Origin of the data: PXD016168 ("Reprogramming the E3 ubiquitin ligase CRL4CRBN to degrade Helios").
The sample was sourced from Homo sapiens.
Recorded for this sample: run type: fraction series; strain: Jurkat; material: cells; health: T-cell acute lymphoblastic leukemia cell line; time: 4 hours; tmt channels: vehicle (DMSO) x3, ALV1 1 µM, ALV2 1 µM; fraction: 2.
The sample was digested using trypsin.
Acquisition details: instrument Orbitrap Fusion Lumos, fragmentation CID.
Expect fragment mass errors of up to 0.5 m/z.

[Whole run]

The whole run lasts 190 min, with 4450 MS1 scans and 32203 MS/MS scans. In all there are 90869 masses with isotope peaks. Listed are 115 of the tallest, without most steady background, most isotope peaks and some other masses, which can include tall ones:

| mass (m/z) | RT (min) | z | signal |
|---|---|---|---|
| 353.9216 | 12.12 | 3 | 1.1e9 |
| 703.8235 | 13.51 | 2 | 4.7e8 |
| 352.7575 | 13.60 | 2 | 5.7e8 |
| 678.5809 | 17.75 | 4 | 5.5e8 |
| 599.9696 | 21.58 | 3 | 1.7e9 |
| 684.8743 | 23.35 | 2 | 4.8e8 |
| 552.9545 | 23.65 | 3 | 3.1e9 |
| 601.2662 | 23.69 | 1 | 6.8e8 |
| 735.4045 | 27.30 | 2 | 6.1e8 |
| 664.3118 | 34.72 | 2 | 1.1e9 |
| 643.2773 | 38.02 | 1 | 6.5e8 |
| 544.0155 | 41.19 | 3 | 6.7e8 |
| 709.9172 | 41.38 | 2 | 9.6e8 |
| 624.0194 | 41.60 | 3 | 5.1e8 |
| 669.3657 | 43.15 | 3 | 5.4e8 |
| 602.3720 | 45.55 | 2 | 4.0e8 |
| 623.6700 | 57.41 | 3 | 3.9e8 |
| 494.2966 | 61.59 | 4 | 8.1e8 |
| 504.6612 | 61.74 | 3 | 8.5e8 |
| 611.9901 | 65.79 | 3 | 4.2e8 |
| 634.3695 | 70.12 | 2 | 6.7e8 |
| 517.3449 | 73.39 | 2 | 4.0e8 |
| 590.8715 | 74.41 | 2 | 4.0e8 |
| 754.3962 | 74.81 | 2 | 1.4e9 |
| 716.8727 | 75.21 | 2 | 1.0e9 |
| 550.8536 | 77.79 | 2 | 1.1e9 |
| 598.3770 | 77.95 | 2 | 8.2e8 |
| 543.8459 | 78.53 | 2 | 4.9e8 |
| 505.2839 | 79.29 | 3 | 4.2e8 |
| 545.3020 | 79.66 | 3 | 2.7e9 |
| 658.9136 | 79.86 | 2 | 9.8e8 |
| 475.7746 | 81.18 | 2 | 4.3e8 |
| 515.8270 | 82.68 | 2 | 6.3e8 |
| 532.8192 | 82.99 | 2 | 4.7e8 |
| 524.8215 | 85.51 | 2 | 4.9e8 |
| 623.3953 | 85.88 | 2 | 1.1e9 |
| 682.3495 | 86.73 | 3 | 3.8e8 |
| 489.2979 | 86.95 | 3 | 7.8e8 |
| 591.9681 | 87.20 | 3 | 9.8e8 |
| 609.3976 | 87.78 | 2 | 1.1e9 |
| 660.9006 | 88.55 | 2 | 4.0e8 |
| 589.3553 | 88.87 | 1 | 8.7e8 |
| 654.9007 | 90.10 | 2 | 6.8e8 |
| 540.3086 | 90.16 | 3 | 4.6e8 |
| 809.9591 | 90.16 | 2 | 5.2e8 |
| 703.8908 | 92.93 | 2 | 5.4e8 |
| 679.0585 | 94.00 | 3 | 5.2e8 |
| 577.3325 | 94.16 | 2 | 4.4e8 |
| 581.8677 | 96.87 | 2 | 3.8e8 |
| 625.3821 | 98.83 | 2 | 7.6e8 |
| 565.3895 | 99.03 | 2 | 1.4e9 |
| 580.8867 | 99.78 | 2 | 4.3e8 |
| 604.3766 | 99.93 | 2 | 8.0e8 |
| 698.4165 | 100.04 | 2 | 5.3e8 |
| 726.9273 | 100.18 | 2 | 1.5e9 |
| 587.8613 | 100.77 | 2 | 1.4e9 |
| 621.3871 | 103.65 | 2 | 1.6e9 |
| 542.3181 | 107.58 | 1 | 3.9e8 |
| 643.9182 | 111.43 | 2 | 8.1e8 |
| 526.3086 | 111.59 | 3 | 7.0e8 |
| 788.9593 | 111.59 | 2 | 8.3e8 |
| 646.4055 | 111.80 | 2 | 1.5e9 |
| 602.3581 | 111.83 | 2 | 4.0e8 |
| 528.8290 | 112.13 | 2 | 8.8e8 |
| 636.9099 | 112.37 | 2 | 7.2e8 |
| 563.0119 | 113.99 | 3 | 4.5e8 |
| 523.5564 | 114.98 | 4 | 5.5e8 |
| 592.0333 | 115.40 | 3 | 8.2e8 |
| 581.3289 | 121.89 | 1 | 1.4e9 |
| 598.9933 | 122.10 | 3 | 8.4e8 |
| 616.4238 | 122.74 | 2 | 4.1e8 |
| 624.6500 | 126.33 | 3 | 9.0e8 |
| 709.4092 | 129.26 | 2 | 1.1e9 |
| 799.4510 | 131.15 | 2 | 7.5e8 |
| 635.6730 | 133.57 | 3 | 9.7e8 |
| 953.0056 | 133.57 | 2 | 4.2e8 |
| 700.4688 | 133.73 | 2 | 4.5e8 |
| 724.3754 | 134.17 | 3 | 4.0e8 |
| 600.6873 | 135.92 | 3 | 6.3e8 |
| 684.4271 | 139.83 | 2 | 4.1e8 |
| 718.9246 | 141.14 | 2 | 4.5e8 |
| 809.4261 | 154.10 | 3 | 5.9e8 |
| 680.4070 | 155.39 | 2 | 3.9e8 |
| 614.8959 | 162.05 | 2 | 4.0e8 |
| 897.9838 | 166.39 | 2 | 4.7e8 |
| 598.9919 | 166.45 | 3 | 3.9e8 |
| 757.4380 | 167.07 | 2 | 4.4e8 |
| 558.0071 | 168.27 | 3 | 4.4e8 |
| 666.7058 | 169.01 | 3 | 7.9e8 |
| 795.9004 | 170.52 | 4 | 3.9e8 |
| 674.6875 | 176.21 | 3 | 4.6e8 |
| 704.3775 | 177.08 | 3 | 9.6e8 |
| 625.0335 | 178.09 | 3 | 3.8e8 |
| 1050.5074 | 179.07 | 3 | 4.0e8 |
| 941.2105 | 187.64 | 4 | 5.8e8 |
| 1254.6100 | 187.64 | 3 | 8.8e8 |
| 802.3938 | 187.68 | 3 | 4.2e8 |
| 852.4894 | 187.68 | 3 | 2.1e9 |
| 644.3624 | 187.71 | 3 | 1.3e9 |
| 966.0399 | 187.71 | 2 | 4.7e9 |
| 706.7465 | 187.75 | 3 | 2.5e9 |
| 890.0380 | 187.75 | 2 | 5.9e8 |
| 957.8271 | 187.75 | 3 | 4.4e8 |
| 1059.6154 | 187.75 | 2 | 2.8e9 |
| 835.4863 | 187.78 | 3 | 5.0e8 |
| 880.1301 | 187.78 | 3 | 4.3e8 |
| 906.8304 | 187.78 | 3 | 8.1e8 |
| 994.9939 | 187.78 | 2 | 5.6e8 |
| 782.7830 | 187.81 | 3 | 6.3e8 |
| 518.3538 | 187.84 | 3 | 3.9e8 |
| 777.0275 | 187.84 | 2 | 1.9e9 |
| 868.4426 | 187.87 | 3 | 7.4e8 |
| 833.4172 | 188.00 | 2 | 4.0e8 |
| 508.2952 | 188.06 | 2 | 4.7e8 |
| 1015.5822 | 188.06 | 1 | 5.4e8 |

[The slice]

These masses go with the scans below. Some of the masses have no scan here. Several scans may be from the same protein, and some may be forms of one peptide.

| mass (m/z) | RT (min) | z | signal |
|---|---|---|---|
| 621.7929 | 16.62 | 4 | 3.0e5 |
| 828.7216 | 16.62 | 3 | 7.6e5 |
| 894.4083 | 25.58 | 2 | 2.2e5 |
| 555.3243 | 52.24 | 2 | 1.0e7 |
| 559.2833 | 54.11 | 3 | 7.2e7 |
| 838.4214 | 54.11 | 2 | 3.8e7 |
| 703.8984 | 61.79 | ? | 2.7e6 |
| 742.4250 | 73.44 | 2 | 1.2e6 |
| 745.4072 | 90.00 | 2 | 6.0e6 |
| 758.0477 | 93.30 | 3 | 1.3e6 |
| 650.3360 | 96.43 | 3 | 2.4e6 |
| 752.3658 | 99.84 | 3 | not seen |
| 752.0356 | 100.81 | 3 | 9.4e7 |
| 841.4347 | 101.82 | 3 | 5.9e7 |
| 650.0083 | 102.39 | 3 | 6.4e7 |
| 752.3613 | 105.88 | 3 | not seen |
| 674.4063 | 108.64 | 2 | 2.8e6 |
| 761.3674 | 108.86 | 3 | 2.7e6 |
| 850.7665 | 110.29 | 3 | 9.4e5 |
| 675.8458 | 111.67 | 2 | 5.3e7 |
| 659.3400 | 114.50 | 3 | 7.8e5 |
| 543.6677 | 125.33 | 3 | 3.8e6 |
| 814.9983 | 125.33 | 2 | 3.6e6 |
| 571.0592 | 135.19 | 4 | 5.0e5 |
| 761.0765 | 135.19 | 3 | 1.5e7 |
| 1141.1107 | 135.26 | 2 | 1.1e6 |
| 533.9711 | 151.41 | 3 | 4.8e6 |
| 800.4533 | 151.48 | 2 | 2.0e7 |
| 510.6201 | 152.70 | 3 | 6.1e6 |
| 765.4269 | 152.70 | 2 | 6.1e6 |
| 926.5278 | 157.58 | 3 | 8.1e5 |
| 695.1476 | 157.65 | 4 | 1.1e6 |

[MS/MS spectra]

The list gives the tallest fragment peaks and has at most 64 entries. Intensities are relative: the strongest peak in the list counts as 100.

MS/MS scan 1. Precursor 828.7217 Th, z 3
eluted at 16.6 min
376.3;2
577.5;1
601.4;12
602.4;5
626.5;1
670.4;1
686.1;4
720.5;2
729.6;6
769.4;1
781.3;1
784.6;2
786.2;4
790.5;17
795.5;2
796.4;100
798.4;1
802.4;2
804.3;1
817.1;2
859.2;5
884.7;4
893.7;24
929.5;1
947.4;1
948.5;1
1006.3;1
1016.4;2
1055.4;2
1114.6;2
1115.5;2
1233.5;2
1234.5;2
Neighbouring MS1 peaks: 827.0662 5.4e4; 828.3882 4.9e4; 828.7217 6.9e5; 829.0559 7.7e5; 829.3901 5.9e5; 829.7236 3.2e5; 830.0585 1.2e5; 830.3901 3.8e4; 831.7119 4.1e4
Interpreted peaks:
601.4: y3
602.4: y3 isotope
670.4: y4-H3PO4
729.6: b12++
786.2: b13-H2O++
790.5: a6
796.4: p-H3PO4+++
798.4: y5-H3PO4
859.2: b14++
893.7: b15-H3PO4++
1055.4: b17++
Match: [TMT6plex]-TESSPSEASQHSMQS[Phospho]PQK[TMT6plex] 98%
Protein: Sex comb on midleg-like protein 2 (SCML2, Q9UQR0)

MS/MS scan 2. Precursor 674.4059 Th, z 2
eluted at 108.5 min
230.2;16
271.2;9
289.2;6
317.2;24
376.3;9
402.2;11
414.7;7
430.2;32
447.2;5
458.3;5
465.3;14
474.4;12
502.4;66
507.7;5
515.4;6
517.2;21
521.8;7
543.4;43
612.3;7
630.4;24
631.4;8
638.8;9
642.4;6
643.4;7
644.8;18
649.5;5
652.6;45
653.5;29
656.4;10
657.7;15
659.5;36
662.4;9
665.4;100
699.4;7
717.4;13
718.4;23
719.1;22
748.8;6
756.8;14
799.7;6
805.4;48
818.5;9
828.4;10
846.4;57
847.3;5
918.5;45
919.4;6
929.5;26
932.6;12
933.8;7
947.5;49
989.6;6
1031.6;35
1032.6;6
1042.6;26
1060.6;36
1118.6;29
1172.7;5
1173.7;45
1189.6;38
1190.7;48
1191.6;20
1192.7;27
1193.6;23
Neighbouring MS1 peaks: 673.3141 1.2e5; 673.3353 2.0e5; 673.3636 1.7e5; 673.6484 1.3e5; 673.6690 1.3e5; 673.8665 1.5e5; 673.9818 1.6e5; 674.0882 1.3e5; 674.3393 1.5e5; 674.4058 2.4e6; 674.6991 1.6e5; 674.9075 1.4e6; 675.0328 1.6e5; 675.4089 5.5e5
Interpreted peaks:
271.2: y2-NH3
289.2: a1
317.2: b1
402.2: a2
430.2: b2
502.4: y4
515.4: a3
543.4: b3
612.3: b4-H2O
630.4: b4
631.4: y5
665.4: p-H2O++
699.4: b5-H2O
717.4: b5
718.4: y6
805.4: y7
818.5: a6
828.4: b6-H2O
846.4: b6
847.3: b6 isotope
918.5: y8
919.4: y8 isotope
929.5: b7-H2O
947.5: b7
1031.6: y9
1042.6: b8-H2O
1060.6: b8
1173.7: b9
Match: [TMT6plex]-SLLSSETILR 99%
Protein: SH3 domain-containing kinase-binding protein 1 (SH3KBP1, Q96B97)

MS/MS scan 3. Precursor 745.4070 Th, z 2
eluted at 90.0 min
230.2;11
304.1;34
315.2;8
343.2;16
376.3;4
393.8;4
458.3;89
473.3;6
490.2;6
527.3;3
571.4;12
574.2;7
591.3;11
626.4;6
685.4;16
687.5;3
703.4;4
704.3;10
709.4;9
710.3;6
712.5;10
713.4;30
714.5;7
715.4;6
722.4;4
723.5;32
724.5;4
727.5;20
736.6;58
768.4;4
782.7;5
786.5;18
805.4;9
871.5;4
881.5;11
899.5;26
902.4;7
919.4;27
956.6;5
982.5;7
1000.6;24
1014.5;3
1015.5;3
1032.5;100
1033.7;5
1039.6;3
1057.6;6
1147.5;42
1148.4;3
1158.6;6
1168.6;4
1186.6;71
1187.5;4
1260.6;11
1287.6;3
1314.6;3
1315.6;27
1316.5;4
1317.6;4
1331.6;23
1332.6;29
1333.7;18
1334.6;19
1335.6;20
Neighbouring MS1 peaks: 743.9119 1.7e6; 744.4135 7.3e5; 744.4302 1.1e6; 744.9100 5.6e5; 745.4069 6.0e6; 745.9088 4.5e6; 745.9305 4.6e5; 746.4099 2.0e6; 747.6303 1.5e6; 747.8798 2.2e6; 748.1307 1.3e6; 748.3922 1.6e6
Interpreted peaks:
304.1: y2
315.2: a1
343.2: b1
458.3: b2
473.3: y4-NH3
490.2: y4
571.4: b3
591.3: y5
685.4: b4
704.3: y6
736.6: p-H2O++
768.4: b5-H2O
786.5: b5
805.4: y7
871.5: a6
881.5: b6-H2O
899.5: b6
902.4: y8-NH3
919.4: y8
982.5: b7-H2O
1000.6: b7
1014.5: y9-H2O
1015.5: y9-NH3
1032.5: y9
1033.7: y9 isotope
1039.6: b8-H2O
1057.6: b8
1147.5: y10
1148.4: y10 isotope
1158.6: a9
1168.6: b9-H2O
1186.6: b9
1187.5: b9 isotope
1287.6: a10
1315.6: b10
1316.5: b10 isotope
Match: [TMT6plex]-LDINTLTGEER 99%
Protein: Chromodomain-helicase-DNA-binding protein 7 (CHD7, Q9P2D1)

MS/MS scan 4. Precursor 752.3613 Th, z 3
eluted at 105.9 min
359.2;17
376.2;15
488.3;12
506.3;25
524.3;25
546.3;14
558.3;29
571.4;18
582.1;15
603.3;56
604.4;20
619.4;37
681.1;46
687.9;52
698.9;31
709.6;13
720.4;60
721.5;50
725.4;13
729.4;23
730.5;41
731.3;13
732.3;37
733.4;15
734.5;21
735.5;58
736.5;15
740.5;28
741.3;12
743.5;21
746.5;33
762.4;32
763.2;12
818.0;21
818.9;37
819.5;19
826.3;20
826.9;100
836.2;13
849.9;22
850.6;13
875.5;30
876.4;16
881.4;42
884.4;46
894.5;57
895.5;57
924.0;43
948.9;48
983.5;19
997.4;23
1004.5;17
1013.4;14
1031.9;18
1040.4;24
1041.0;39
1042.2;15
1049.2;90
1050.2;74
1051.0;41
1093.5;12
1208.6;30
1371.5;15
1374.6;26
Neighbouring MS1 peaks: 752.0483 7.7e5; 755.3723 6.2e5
Interpreted peaks:
359.2: y3
488.3: y4-H2O
506.3: y4
524.3: y8++
558.3: b4
582.1: y9++
619.4: y5
687.9: y11++
729.4: y6-H2O
746.5: p-H2O+++
818.9: b12++
875.5: b13++
881.4: b6
884.4: y7
948.9: b14++
983.5: b15-H2O++
1041.0: b16++
1093.5: b8
1208.6: b9
1371.5: b10
1374.6: y11
Match: [TMT6plex]-SGLAYC[Carbamidomethyl]PN[Deamidated]DYHQLFSPR 95%
Protein: Leupaxin (LPXN, O60711)

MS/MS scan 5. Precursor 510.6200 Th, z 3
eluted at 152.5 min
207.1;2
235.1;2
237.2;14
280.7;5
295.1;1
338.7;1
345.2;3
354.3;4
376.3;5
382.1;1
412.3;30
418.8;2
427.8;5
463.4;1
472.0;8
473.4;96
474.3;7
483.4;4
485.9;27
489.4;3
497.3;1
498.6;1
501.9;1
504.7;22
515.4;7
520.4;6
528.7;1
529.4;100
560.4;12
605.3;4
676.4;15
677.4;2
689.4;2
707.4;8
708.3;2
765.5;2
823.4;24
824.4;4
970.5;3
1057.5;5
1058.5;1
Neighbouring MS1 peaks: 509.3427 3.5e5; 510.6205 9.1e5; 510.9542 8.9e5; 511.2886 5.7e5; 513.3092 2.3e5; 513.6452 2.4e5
Interpreted peaks:
237.2: y2++
280.7: y3++
345.2: b1
354.3: y4++
376.3: y1
412.3: b5++
427.8: y5++
473.4: y2
485.9: b6++
504.7: p-H2O+++
529.4: b7++
560.4: y3
605.3: b3
676.4: b4
677.4: b4 isotope
707.4: y4
708.3: y4 isotope
823.4: b5
824.4: b5 isotope
970.5: b6
1057.5: b7
1058.5: b7 isotope
Match: [TMT6plex]-DFLAM[Oxidation]FSPK[TMT6plex] 99%
Protein: Leupaxin (LPXN, O60711)

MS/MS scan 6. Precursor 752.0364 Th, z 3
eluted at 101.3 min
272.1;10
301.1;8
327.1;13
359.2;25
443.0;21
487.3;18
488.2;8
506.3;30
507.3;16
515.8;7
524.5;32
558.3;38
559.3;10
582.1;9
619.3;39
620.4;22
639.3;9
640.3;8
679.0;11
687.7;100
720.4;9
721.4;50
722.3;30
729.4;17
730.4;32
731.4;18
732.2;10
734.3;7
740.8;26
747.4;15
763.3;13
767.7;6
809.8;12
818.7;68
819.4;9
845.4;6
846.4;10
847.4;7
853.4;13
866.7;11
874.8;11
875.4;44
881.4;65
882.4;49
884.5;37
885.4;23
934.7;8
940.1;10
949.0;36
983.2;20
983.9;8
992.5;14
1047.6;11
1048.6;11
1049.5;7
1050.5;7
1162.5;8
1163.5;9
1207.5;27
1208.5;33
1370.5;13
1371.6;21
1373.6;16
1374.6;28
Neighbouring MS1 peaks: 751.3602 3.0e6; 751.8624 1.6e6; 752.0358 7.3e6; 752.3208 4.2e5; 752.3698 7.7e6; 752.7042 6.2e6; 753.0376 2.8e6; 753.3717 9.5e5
Against scan 4, the neutral mass is about 0.97 Da lighter. Shared peaks include scan 4's b12++, y3, y4, y5, y7, y8++, y9++ and y11++.
Interpreted peaks:
272.1: y2
359.2: y3
443.0: y7++
487.3: b3
506.3: y4
524.5: y8++
558.3: b4
559.3: b4 isotope
582.1: y9++
619.3: y5
639.3: y10++
687.7: y11++
721.4: b5
722.3: b5 isotope
729.4: y6-H2O
747.4: y6
767.7: y12++
809.8: b12-NH3++ or b12-H2O++
818.7: b12++
853.4: a6
874.8: b13++
881.4: b6
884.5: y7
885.4: y7 isotope
1047.6: y8
1162.5: y9
1207.5: b9
1370.5: b10
1373.6: y11
Match: [TMT6plex]-SGLAYC[Carbamidomethyl]PNDYHQLFSPR 99%
Protein: Leupaxin (LPXN, O60711)

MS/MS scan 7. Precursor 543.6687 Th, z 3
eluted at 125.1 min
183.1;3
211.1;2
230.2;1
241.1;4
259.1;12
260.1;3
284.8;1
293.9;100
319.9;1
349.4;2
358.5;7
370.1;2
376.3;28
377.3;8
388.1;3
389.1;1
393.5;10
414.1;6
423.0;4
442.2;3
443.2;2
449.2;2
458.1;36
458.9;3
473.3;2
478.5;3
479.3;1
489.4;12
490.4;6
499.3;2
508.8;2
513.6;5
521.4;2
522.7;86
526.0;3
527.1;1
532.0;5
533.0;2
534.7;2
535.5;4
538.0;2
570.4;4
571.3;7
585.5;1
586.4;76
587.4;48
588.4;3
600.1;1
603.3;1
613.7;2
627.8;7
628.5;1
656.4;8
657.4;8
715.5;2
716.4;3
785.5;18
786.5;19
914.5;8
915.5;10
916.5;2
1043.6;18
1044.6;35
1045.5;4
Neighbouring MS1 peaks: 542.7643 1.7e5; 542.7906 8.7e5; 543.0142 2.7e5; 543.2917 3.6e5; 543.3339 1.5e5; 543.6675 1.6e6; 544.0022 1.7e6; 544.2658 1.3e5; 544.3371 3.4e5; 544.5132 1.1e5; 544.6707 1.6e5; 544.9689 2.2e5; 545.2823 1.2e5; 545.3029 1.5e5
Interpreted peaks:
293.9: y3++
376.3: y1
377.3: y1 isotope
393.5: b5++
423.0: y5++
442.2: b2
458.1: b6++
489.4: y2
522.7: b7++
586.4: y3
656.4: b4
715.5: y4
785.5: b5
914.5: b6
1043.6: b7
Match: [TMT6plex]-IVTLEEEPIK[TMT6plex] 90%

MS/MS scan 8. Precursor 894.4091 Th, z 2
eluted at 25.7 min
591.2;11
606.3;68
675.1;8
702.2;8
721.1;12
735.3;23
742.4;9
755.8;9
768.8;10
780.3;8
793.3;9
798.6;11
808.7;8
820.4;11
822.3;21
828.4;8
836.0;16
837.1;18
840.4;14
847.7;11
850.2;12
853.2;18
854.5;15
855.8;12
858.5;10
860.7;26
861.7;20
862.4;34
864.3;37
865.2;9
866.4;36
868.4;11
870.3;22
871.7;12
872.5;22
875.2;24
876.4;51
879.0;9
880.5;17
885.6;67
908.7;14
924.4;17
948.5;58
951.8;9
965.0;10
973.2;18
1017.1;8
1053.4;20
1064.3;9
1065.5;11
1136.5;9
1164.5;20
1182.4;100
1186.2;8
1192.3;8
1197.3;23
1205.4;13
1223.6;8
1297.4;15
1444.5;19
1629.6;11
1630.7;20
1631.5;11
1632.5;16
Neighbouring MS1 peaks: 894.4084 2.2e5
Interpreted peaks:
606.3: b3
735.3: b4
864.3: b5
865.2: b5 isotope
885.6: p-H2O++
924.4: y9
1053.4: y10
1065.5: b7
1136.5: b8
1164.5: y11-H2O
1182.4: y11
1223.6: b9
1297.4: y12
1444.5: y13
Match: [TMT6plex]-NFDEESNASMSTAR 99%
Protein: Chromodomain-helicase-DNA-binding protein 7 (CHD7, Q9P2D1)

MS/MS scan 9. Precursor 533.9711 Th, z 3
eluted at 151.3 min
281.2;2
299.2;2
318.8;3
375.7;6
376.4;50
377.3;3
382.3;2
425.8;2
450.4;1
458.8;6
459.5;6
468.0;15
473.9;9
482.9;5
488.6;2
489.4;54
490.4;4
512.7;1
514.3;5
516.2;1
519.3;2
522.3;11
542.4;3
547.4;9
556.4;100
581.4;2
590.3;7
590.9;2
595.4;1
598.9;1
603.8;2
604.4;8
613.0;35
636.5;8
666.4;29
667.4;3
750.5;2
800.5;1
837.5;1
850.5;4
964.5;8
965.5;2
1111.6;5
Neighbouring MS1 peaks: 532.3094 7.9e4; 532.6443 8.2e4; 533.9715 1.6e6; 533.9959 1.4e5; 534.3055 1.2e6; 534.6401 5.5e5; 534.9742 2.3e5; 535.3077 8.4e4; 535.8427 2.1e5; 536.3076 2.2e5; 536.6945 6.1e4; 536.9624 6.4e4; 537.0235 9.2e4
Interpreted peaks:
318.8: y3++
375.7: y4++
376.4: y1
377.3: y1 isotope
382.3: b5++
458.8: y6-H2O++
468.0: y6++
473.9: b7-H2O++
482.9: b7++
489.4: y2
490.4: y2 isotope
519.3: b3
547.4: b8-H2O++
556.4: b8++
603.8: b9-H2O++
613.0: b9++
636.5: y3
666.4: b4
667.4: b4 isotope
750.5: y4
837.5: y5
850.5: b6
964.5: b7
965.5: b7 isotope
1111.6: b8
Match: [TMT6plex]-TGMFPSNFIK[TMT6plex] 99%
Protein: SH3 domain-containing kinase-binding protein 1 (SH3KBP1, Q96B97)

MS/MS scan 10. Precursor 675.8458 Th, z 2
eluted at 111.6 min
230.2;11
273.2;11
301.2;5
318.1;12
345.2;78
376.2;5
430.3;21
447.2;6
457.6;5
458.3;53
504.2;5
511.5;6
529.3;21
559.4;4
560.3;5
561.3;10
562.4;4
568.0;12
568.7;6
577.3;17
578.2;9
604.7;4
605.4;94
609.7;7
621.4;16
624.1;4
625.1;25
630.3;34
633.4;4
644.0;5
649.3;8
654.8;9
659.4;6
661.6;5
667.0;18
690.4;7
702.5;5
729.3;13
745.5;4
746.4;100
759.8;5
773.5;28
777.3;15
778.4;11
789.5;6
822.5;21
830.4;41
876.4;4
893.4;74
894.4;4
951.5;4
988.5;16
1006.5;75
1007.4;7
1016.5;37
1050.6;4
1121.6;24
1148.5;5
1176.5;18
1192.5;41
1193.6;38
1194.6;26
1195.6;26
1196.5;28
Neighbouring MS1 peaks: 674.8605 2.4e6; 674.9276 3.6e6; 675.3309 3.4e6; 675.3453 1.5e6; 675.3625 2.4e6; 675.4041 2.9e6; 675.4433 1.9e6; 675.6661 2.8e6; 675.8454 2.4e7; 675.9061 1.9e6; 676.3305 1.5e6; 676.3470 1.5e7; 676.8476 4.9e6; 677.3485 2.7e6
Interpreted peaks:
318.1: y2-NH3
345.2: b1
430.3: a2
447.2: y7++
458.3: b2
504.2: y3-NH3
560.3: y4-H2O
561.3: y4-NH3
562.4: y4-NH3 isotope
577.3: a3
578.2: y4
605.4: b3
649.3: y5
667.0: p-H2O++
702.5: b4
729.3: y6-NH3
745.5: a5
746.4: y6
773.5: b5
830.4: b6
876.4: y7-NH3
893.4: y7
894.4: y7 isotope
988.5: a7 or y8-H2O
1006.5: y8
1007.4: y8 isotope
1016.5: b7
1148.5: a8
1176.5: b8
Match: [TMT6plex]-DIFPAGWC[Carbamidomethyl]R 99%
Protein: Sex comb on midleg-like protein 2 (SCML2, Q9UQR0)

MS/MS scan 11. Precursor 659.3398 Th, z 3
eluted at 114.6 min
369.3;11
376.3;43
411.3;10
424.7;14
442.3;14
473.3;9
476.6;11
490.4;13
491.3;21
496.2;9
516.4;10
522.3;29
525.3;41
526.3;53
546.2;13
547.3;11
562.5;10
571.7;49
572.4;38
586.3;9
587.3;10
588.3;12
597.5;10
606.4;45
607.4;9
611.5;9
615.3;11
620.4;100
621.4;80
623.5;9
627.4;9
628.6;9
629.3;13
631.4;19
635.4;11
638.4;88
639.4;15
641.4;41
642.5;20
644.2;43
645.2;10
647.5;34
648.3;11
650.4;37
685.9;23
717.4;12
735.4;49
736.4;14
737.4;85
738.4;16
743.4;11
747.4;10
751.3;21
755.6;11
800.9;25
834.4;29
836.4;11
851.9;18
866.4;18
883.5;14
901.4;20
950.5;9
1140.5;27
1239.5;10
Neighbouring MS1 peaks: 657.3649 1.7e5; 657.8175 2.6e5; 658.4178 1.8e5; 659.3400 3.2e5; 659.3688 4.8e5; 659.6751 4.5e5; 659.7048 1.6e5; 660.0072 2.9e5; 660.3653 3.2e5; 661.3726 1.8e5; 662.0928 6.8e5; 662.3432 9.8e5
Interpreted peaks:
369.3: y6++
376.3: b4++
411.3: y3
525.3: y4
620.4: b8++ or y5-H2O
638.4: y5
639.4: y5 isotope
650.4: b3
717.4: b10-H2O++
737.4: y6
738.4: y6 isotope
751.3: b4
836.4: y7
851.9: b12++
866.4: b5
901.4: b13++
950.5: y8
1140.5: b7
1239.5: b8
Match: [TMT6plex]-LFC[Carbamidomethyl]TS[Formyl]C[Carbamidomethyl]NVVLNHVR 85%
Protein: CGG triplet repeat-binding protein 1 (CGGBP1, Q9UFW8)

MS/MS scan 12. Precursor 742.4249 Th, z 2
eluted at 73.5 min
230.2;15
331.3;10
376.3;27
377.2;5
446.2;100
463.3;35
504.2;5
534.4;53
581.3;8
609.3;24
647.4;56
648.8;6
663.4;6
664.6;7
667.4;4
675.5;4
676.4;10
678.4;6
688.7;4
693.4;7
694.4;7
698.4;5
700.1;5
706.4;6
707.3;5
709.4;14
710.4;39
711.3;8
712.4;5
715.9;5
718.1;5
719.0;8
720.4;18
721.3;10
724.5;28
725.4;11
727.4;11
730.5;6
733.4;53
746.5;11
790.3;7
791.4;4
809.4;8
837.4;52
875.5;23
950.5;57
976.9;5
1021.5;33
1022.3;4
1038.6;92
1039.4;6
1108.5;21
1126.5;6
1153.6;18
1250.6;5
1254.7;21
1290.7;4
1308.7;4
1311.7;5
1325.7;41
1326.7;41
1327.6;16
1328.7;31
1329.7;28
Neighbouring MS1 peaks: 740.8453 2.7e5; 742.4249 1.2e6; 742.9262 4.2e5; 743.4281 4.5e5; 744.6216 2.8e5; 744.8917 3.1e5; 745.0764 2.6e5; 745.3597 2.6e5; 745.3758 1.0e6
Interpreted peaks:
331.3: b1
376.3: y1
377.2: y1 isotope
446.2: b2
463.3: y2
534.4: y3
581.3: a3
609.3: b3
647.4: y4
720.4: b4-H2O
721.3: b4-H2O isotope
733.4: p-H2O++
746.5: y5
809.4: a5
837.4: b5
875.5: y6
950.5: b6
1021.5: b7
1038.6: y7
1108.5: b8
1153.6: y8
Match: [TMT6plex]-TDYEVLASK[TMT6plex] 99%
Protein: Diacylglycerol kinase epsilon (DGKE, P52429)

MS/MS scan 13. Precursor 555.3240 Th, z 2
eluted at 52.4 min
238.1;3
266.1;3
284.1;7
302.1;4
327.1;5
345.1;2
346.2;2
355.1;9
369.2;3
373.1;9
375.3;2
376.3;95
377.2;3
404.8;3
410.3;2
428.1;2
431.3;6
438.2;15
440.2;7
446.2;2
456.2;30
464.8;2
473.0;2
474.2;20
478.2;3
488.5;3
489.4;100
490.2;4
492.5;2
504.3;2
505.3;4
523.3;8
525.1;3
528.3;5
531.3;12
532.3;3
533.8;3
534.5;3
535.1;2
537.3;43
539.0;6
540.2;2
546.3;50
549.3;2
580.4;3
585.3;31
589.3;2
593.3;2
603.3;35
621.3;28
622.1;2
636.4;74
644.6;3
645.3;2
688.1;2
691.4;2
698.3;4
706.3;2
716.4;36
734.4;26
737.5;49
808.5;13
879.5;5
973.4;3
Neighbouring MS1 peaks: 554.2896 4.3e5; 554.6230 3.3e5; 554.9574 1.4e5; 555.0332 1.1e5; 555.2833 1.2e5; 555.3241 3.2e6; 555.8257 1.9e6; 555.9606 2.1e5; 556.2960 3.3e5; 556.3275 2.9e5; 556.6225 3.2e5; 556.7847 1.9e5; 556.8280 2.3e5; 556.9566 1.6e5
Interpreted peaks:
284.1: b3-H2O
302.1: b3
355.1: b4-H2O
369.2: y4++
373.1: b4
376.3: y1
377.2: y1 isotope
404.8: y5++
440.2: y6++
456.2: b5-H2O
474.2: b5
489.4: y2
490.2: y2 isotope
546.3: p-H2O++
593.3: a6
603.3: b6-H2O
621.3: b6
622.1: b6 isotope
636.4: y3
706.3: a7
716.4: b7-H2O
734.4: b7
737.5: y4
808.5: y5
879.5: y6
Match: ETAATFLK[TMT6plex] 99%
Protein: Nuclear protein localization protein 4 homolog (NPLOC4, Q8TAT6)

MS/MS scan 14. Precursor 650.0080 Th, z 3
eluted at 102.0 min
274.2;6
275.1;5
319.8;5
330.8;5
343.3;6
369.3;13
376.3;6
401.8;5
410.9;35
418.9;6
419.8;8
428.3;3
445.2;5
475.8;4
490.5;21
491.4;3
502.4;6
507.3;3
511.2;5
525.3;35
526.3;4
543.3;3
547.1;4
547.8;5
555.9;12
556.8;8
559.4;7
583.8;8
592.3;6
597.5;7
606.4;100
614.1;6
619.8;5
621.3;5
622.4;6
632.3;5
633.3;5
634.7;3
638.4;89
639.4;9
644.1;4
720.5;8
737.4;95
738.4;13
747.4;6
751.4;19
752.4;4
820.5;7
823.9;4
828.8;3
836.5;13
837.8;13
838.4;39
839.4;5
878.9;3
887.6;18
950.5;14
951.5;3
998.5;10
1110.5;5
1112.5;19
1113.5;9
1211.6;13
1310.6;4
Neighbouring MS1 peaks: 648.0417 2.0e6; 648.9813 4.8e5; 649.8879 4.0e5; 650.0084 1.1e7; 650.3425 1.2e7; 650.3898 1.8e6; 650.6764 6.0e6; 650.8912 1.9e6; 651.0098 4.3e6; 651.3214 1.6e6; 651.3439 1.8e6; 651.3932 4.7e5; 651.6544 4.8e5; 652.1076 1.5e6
Against scan 11, the neutral mass is about 28.00 Da lighter. Shared peaks include scan 11's b4, y4, y5, y6, y6++, y7 and y8. Shifted by that mass, divided by the ion's charge: that scan's b5 to 838.4, b7 to 1112.5, b8 to 1211.6, b13++ to 887.6.
Interpreted peaks:
274.2: y2
319.8: y5++
343.3: b1
369.3: y6++
418.9: y7++
419.8: b5++
475.8: y8++
507.3: y4-H2O
525.3: y4
526.3: y4 isotope
555.9: y9++
606.4: b8++
621.3: y5-NH3
622.4: a3
632.3: b3-H2O
638.4: y5
639.4: y5 isotope
720.5: y6-NH3
737.4: y6
738.4: y6 isotope
751.4: b4
752.4: b4 isotope
820.5: b5-H2O
836.5: y7
838.4: b5
839.4: b5 isotope
887.6: b13++
950.5: y8
951.5: y8 isotope
998.5: b6
1110.5: y9
1112.5: b7
1113.5: b7 isotope
1211.6: b8
1310.6: b9
Match: [TMT6plex]-LFC[Carbamidomethyl]TSC[Carbamidomethyl]NVVLNHVR 99%
Protein: CGG triplet repeat-binding protein 1 (CGGBP1, Q9UFW8)

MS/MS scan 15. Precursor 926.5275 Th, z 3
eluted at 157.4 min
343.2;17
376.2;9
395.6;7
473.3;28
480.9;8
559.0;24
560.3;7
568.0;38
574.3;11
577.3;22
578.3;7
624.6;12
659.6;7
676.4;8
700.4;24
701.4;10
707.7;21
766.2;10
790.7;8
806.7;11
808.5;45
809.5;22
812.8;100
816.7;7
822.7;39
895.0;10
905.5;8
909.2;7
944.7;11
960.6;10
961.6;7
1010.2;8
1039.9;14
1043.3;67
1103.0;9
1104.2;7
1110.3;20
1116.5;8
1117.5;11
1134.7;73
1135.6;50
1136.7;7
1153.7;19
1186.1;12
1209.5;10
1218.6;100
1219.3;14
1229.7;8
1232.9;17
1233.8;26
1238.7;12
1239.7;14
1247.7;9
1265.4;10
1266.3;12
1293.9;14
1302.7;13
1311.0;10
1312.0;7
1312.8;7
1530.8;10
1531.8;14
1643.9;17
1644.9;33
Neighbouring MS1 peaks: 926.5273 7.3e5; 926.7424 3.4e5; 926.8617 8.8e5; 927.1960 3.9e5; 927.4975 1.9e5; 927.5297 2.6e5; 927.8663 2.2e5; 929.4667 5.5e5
Interpreted peaks:
343.2: b1
376.2: y1
473.3: y2
480.9: b6++
568.0: y8++ or b8++
574.3: y3
624.6: y9++
700.4: b4
701.4: b4 isotope
707.7: b11-H2O++
766.2: b12++
808.5: y5
809.5: y5 isotope
812.8: y20+++
822.7: y13++ or b13++
960.6: b6
961.6: b6 isotope
1039.9: y17++
1103.0: b18++
1134.7: y8
1135.6: y8 isotope
1218.6: y20++
1229.7: y9-H2O
1247.7: y9
1530.8: b12
1643.9: y13 or b13
Match: [TMT6plex]-LPPYPYSSPSLVLPTQPHTPK[TMT6plex] 99%
Protein: CREB-regulated transcription coactivator 2 (CRTC2, Q53ET0)

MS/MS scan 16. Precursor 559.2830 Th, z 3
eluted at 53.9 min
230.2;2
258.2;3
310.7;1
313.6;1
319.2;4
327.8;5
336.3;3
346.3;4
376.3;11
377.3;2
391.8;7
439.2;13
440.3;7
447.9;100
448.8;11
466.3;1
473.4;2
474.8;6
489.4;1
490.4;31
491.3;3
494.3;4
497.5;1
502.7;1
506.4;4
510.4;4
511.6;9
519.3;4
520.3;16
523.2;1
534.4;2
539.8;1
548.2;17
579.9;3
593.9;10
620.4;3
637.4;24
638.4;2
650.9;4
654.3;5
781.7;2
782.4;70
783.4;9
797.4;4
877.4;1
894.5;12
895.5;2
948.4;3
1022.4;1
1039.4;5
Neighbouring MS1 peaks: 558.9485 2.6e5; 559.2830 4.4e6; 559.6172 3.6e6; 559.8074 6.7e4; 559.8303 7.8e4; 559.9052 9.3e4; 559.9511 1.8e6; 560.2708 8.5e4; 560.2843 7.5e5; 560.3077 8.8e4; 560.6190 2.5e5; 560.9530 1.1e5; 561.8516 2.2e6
Interpreted peaks:
319.2: y3++
376.3: y1
377.3: y1 isotope
391.8: b4++
447.9: y5++
490.4: y2
491.3: y2 isotope
494.3: b2
511.6: y6++ or b6-H2O++
520.3: b6++
593.9: b7++
620.4: y3-NH3
637.4: y3
638.4: y3 isotope
650.9: b8++
654.3: b3
782.4: b4
783.4: b4 isotope
797.4: y4
894.5: y5
895.5: y5 isotope
1039.4: b6
Match: [TMT6plex]-TYC[Carbamidomethyl]QPC[Carbamidomethyl]FNK[TMT6plex] 99%
Protein: Leupaxin (LPXN, O60711)

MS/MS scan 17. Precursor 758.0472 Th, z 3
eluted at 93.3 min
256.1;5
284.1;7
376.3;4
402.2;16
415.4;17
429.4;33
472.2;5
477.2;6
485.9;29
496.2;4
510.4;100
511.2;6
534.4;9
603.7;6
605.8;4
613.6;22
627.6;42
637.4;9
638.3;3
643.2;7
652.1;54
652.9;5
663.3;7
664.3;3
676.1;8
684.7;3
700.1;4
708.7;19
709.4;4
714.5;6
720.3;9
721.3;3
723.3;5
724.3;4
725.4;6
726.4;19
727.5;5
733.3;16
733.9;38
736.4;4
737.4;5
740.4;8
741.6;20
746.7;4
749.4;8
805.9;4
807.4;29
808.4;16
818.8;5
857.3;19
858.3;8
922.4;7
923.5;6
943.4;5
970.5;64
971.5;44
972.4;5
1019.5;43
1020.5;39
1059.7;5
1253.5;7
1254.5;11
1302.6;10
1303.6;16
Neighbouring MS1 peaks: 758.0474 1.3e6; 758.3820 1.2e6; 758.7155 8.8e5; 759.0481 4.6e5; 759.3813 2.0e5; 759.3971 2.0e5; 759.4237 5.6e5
Interpreted peaks:
376.3: y1
429.4: b6++
477.2: y2
485.9: b7++
510.4: y7++
534.4: b8++
627.6: b9++
637.4: y3
638.3: y3 isotope
652.1: y9++
663.3: b4
664.3: b4 isotope
708.7: y10++
720.3: b5
721.3: b5 isotope
733.3: b11++
807.4: y5
808.4: y5 isotope
857.3: b6
858.3: b6 isotope
922.4: y6
970.5: b7
971.5: b7 isotope
1019.5: y7
1253.5: b9
1302.6: y9
Match: [TMT6plex]-SGC[Carbamidomethyl]EGHLPWPN[Deamidated]GIC[Carbamidomethyl]TK[TMT6plex] 98%
Protein: Nuclear protein localization protein 4 homolog (NPLOC4, Q8TAT6)

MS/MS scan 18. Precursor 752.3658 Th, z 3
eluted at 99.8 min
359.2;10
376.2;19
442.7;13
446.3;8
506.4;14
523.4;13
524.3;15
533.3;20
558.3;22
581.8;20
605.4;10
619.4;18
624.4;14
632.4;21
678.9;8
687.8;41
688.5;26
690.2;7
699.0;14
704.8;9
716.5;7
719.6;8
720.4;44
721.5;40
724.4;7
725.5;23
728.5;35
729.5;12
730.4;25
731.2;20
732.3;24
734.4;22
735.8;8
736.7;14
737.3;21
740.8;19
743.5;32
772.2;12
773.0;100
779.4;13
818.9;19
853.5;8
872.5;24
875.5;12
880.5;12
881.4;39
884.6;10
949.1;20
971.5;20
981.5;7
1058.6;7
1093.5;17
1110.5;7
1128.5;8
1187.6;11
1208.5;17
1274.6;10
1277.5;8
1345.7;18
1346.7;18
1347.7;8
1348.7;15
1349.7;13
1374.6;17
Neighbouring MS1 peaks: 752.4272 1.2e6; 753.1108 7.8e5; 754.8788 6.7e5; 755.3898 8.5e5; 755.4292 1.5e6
The same precursor as scan 4, but 6 min earlier. Shared peaks include that scan's y3, y4, y5, y7, y8++, y9++, y11 and y11++.
Interpreted peaks:
359.2: y3
442.7: y7++
506.4: y4
524.3: y8++
558.3: b4
581.8: y9++
619.4: y5
687.8: y11++
730.4: y6-NH3
818.9: b12++
853.5: a6
875.5: b13++
881.4: b6
884.6: y7
949.1: b14++
1093.5: b8
1208.5: b9
1277.5: y10
1374.6: y11
Match: [TMT6plex]-SGLAYC[Carbamidomethyl]PN[Deamidated]DYHQLFSPR 99%
Protein: Leupaxin (LPXN, O60711)

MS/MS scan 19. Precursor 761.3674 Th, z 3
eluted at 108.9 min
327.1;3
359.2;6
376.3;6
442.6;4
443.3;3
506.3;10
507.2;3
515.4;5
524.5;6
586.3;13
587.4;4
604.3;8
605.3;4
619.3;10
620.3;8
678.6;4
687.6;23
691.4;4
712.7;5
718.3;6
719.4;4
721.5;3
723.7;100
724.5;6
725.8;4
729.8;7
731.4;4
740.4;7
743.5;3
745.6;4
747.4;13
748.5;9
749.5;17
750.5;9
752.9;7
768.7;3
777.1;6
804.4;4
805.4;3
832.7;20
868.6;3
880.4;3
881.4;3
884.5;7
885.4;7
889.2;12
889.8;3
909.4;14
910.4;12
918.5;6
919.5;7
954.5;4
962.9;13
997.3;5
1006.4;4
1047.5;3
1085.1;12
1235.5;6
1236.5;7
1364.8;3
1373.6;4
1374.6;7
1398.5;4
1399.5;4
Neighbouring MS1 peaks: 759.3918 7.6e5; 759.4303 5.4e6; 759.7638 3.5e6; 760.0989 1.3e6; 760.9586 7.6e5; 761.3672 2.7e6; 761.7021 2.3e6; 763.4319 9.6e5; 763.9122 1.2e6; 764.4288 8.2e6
Compared with scan 6, this peptide measures about 27.99 Da heavier. Shared peaks include that scan's y3, y4, y5, y6, y8, y8++, y11 and y11++. Moved by the same mass: that scan's b4 to 586.3, b5 to 749.5, b6 to 909.4, b9 to 1235.5, b10 to 1398.5.
Interpreted peaks:
359.2: y3
506.3: y4
507.2: y4 isotope
524.5: y8++
586.3: b4
587.4: b4 isotope
619.3: y5
687.6: y11++
731.4: b5-H2O
747.4: y6
749.5: b5
750.5: b5 isotope
832.7: b12++
889.2: b13++
909.4: b6
962.9: b14++
1047.5: y8
1235.5: b9
1373.6: y11
1398.5: b10
1399.5: b10 isotope
Match: [TMT6plex]-S[Formyl]GLAYC[Carbamidomethyl]PNDYHQLFSPR 85%
Protein: Leupaxin (LPXN, O60711)

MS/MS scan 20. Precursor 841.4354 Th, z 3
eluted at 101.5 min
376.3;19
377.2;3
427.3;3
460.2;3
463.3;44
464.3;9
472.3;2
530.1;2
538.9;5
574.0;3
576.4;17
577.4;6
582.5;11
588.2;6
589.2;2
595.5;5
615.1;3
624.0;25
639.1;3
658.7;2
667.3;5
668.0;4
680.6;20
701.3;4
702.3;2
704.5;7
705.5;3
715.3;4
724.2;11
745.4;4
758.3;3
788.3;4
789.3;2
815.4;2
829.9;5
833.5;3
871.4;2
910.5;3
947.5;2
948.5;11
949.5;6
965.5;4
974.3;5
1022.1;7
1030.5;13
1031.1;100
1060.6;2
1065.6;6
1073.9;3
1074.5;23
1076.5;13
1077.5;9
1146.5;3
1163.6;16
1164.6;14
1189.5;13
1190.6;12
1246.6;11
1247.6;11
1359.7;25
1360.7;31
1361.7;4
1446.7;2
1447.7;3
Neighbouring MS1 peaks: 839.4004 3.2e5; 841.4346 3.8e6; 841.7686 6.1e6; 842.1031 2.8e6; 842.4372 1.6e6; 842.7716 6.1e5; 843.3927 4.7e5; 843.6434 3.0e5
Interpreted peaks:
376.3: y1
377.2: y1 isotope
463.3: y2
464.3: y2 isotope
472.3: b2
576.4: y3
577.4: y3 isotope
582.5: y8++
595.5: b9++
624.0: b10++
667.3: y10++
680.6: b11++
704.5: y4
705.5: y4 isotope
724.2: y11++ or b12++
745.4: b5
833.5: y5
947.5: b7
948.5: y6
949.5: y6 isotope
1030.5: b17++
1076.5: y7 or b8
1146.5: y8-NH3
1163.6: y8
1164.6: y8 isotope
1189.5: b9
1190.6: b9 isotope
1246.6: b10
1359.7: b11
1446.7: b12
Match: [TMT6plex]-ELSGESDELGISQDEQLSK[TMT6plex] 99%
Protein: SH3 domain-containing kinase-binding protein 1 (SH3KBP1, Q96B97)

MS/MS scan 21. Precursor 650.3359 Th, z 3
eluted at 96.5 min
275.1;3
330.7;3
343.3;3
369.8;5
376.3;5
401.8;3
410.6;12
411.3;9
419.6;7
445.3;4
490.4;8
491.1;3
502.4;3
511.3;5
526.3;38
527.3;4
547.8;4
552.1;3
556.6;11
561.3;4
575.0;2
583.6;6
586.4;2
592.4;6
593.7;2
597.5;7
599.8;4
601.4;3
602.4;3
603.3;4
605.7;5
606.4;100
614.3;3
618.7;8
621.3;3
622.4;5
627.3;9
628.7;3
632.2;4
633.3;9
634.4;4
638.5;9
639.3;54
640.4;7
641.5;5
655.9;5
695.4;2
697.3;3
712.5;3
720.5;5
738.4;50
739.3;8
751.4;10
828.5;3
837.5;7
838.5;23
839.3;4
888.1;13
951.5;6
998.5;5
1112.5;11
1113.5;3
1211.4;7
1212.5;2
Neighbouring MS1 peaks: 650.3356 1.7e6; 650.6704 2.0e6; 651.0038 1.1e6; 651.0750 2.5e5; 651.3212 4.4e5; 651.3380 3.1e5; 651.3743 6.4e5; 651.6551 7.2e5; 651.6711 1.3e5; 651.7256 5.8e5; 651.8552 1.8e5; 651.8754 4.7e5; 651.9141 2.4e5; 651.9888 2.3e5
Relative to scan 14, this peptide measures about 0.98 Da heavier. Recurring here: that scan's b1, b4, b6, b7, b8++ and b13++.
Interpreted peaks:
343.3: b1
411.3: y3
490.4: b2
526.3: y4
527.3: y4 isotope
556.6: y9++ or b7++
599.8: y10++
606.4: b8++
621.3: y5-H2O
633.3: b3-NH3
634.4: b3-NH3 isotope
639.3: y5
640.4: y5 isotope
655.9: b9++
712.5: b10++
738.4: y6
739.3: y6 isotope
751.4: b4
837.5: y7
838.5: b5 or b12++
888.1: b13++
951.5: y8
998.5: b6
1112.5: b7
1113.5: b7 isotope
Match: [TMT6plex]-LFC[Carbamidomethyl]TSC[Carbamidomethyl]NVVLN[Deamidated]HVR 95%
Protein: CGG triplet repeat-binding protein 1 (CGGBP1, Q9UFW8)

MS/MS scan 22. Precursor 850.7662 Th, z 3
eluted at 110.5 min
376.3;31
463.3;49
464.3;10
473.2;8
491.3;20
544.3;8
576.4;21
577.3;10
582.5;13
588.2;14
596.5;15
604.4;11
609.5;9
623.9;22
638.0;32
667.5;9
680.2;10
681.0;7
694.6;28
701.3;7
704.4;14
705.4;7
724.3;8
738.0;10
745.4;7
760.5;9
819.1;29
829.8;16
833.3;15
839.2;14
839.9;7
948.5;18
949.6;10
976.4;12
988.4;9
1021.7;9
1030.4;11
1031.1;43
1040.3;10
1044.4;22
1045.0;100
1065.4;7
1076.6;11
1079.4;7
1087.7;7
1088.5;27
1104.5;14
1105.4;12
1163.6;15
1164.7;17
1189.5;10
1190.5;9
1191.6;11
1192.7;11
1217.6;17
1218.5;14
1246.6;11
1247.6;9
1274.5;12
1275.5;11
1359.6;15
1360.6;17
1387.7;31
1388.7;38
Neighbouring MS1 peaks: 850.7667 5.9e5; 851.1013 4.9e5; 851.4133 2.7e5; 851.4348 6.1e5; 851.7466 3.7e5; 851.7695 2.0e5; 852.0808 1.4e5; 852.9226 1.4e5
Compared with scan 20, this peptide measures about 27.99 Da heavier. Recurring here: that scan's y1, y2, y3, y4, y6, y8, y8++ and y10++. Shifted by that mass, divided by the ion's charge: scan 20's b9 to 1217.6, b9++ to 609.5, b10 to 1274.5, b10++ to 638.0, b11 to 1387.7.
Interpreted peaks:
376.3: y1
463.3: y2
464.3: y2 isotope
576.4: y3
577.3: y3 isotope
582.5: y8++
609.5: b9++
638.0: b10++
667.5: y10++
694.6: b11++
704.4: y4
705.4: y4 isotope
724.3: y11++
738.0: b12++
745.4: b5
948.5: y6
949.6: y6 isotope
1031.1: y17-H2O++
1040.3: y17++
1044.4: b17++
1076.6: y7
1087.7: y18-H2O++
1104.5: b8
1105.4: b8 isotope
1163.6: y8
1217.6: b9
1218.5: b9 isotope
1274.5: b10
1275.5: b10 isotope
1387.7: b11
Match: [TMT6plex]-ELSGES[Formyl]DELGISQDEQLSK[TMT6plex] 70% or [TMT6plex]-ELS[Formyl]GESDELGISQDEQLSK[TMT6plex] 10%
The fragments leave the site open.
Protein: SH3 domain-containing kinase-binding protein 1 (SH3KBP1, Q96B97)

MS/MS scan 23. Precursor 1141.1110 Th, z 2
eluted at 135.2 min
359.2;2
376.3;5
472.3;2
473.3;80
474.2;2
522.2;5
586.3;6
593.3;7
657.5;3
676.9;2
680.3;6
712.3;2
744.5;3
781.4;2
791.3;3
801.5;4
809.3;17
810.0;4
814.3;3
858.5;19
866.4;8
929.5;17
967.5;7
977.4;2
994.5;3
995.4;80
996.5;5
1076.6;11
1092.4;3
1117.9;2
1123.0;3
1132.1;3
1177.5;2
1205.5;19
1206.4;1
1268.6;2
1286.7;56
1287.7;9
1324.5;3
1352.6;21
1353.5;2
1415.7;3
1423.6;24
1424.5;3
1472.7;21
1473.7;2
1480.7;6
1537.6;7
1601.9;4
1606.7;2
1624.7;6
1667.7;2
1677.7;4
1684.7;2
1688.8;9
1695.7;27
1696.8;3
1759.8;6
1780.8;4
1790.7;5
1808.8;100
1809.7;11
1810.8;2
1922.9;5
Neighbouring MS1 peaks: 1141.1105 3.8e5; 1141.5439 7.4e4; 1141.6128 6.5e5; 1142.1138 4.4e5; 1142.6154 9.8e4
Interpreted peaks:
376.3: y1
473.3: y2
474.2: y2 isotope
522.2: b2
586.3: y3
593.3: b3
657.5: y4
680.3: b4
744.5: y5
781.4: a5
791.3: b5-H2O
801.5: y6
809.3: b5
858.5: y7
866.4: b6
929.5: y8
967.5: a7
977.4: b7-H2O
995.4: b7
996.5: b7 isotope
1076.6: y9
1092.4: b8
1132.1: p-H2O++
1177.5: a9
1205.5: b9
1206.4: b9 isotope
1268.6: y11-H2O
1286.7: y11
1287.7: y11 isotope
1324.5: a10
1352.6: b10
1353.5: b10 isotope
1415.7: y12
1423.6: b11
1424.5: b11 isotope
1472.7: y13
1473.7: y13 isotope
1480.7: b12
1537.6: b13
1601.9: y14
1606.7: b14-H2O
1624.7: b14
1677.7: b15-H2O
1688.8: y15
1695.7: b15
1696.8: b15 isotope
1759.8: y16
1780.8: a16
1790.7: b16-H2O
1808.8: b16
1809.7: b16 isotope
1922.9: y17
Match: [TMT6plex]-EYASEGEPLFAGGSAIPK[TMT6plex] 99%
Protein: Sex comb on midleg-like protein 2 (SCML2, Q9UQR0)

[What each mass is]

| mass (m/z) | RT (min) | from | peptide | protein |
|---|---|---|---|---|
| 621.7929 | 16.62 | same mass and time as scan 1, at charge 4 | [TMT6plex]-TESSPSEASQHSMQS[Phospho]PQK[TMT6plex] | SCML2 |
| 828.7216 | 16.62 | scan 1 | [TMT6plex]-TESSPSEASQHSMQS[Phospho]PQK[TMT6plex] | SCML2 |
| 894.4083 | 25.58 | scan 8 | [TMT6plex]-NFDEESNASMSTAR | CHD7 |
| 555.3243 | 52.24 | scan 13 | ETAATFLK[TMT6plex] | NPLOC4 |
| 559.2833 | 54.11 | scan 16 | [TMT6plex]-TYC[Carbamidomethyl]QPC[Carbamidomethyl]FNK[TMT6plex] | LPXN |
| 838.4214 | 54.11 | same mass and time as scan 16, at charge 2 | [TMT6plex]-TYC[Carbamidomethyl]QPC[Carbamidomethyl]FNK[TMT6plex] | LPXN |
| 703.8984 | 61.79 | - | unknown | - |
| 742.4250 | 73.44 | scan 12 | [TMT6plex]-TDYEVLASK[TMT6plex] | DGKE |
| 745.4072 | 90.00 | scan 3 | [TMT6plex]-LDINTLTGEER | CHD7 |
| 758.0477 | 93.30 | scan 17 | [TMT6plex]-SGC[Carbamidomethyl]EGHLPWPN[Deamidated]GIC[Carbamidomethyl]TK[TMT6plex] | NPLOC4 |
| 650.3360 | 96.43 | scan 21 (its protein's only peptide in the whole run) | [TMT6plex]-LFC[Carbamidomethyl]TSC[Carbamidomethyl]NVVLN[Deamidated]HVR | CGGBP1 (rests on one peptide) |
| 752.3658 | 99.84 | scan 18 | [TMT6plex]-SGLAYC[Carbamidomethyl]PN[Deamidated]DYHQLFSPR | LPXN |
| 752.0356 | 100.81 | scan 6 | [TMT6plex]-SGLAYC[Carbamidomethyl]PNDYHQLFSPR | LPXN |
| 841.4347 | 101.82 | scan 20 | [TMT6plex]-ELSGESDELGISQDEQLSK[TMT6plex] | SH3KBP1 |
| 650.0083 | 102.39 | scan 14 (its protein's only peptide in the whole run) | [TMT6plex]-LFC[Carbamidomethyl]TSC[Carbamidomethyl]NVVLNHVR | CGGBP1 (rests on one peptide) |
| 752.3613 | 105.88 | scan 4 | [TMT6plex]-SGLAYC[Carbamidomethyl]PN[Deamidated]DYHQLFSPR | LPXN |
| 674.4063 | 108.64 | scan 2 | [TMT6plex]-SLLSSETILR | SH3KBP1 |
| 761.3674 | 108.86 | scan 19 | [TMT6plex]-S[Formyl]GLAYC[Carbamidomethyl]PNDYHQLFSPR | LPXN |
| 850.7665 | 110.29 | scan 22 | [TMT6plex]-ELSGES[Formyl]DELGISQDEQLSK[TMT6plex] (site uncertain) | SH3KBP1 |
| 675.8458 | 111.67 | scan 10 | [TMT6plex]-DIFPAGWC[Carbamidomethyl]R | SCML2 |
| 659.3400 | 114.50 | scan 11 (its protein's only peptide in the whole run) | [TMT6plex]-LFC[Carbamidomethyl]TS[Formyl]C[Carbamidomethyl]NVVLNHVR | CGGBP1 (rests on one peptide) |
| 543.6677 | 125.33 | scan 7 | [TMT6plex]-IVTLEEEPIK[TMT6plex] | - |
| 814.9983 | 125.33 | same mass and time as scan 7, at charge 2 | [TMT6plex]-IVTLEEEPIK[TMT6plex] | - |
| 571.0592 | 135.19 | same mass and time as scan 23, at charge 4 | [TMT6plex]-EYASEGEPLFAGGSAIPK[TMT6plex] | SCML2 |
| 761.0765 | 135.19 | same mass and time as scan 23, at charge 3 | [TMT6plex]-EYASEGEPLFAGGSAIPK[TMT6plex] | SCML2 |
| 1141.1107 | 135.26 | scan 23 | [TMT6plex]-EYASEGEPLFAGGSAIPK[TMT6plex] | SCML2 |
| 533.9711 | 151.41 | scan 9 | [TMT6plex]-TGMFPSNFIK[TMT6plex] | SH3KBP1 |
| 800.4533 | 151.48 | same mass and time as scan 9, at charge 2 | [TMT6plex]-TGMFPSNFIK[TMT6plex] | SH3KBP1 |
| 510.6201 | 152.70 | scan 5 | [TMT6plex]-DFLAM[Oxidation]FSPK[TMT6plex] | LPXN |
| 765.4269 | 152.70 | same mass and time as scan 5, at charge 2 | [TMT6plex]-DFLAM[Oxidation]FSPK[TMT6plex] | LPXN |
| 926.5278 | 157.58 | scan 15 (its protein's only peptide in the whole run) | [TMT6plex]-LPPYPYSSPSLVLPTQPHTPK[TMT6plex] | CRTC2 (rests on one peptide) |
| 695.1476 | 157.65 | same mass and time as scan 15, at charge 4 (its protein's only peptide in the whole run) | [TMT6plex]-LPPYPYSSPSLVLPTQPHTPK[TMT6plex] | CRTC2 (rests on one peptide) |

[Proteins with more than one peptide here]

- Scans 1, 10 and 23: 3 peptides of Sex comb on midleg-like protein 2 (SCML2, Q9UQR0). These scans cover residues 223-231, 253-270 and 519-536 of its 700 residues.
- Scans 2, 9, 20 and 22: 3 peptides of SH3 domain-containing kinase-binding protein 1 (SH3KBP1, Q96B97). These scans cover residues 82-91 and 144-172 of its 665 residues.
- Scans 3 and 8: 2 peptides of Chromodomain-helicase-DNA-binding protein 7 (CHD7, Q9P2D1). These scans cover residues 2267-2280 and 2636-2646 of its 2997 residues.
- Scans 4, 5, 6, 16, 18 and 19: 3 peptides of Leupaxin (LPXN, O60711). These scans cover residues 194-210, 261-269 and 374-382 of its 386 residues.
- Scans 13 and 17: 2 peptides of Nuclear protein localization protein 4 homolog (NPLOC4, Q8TAT6). These scans cover residues 24-31 and 192-207 of its 608 residues.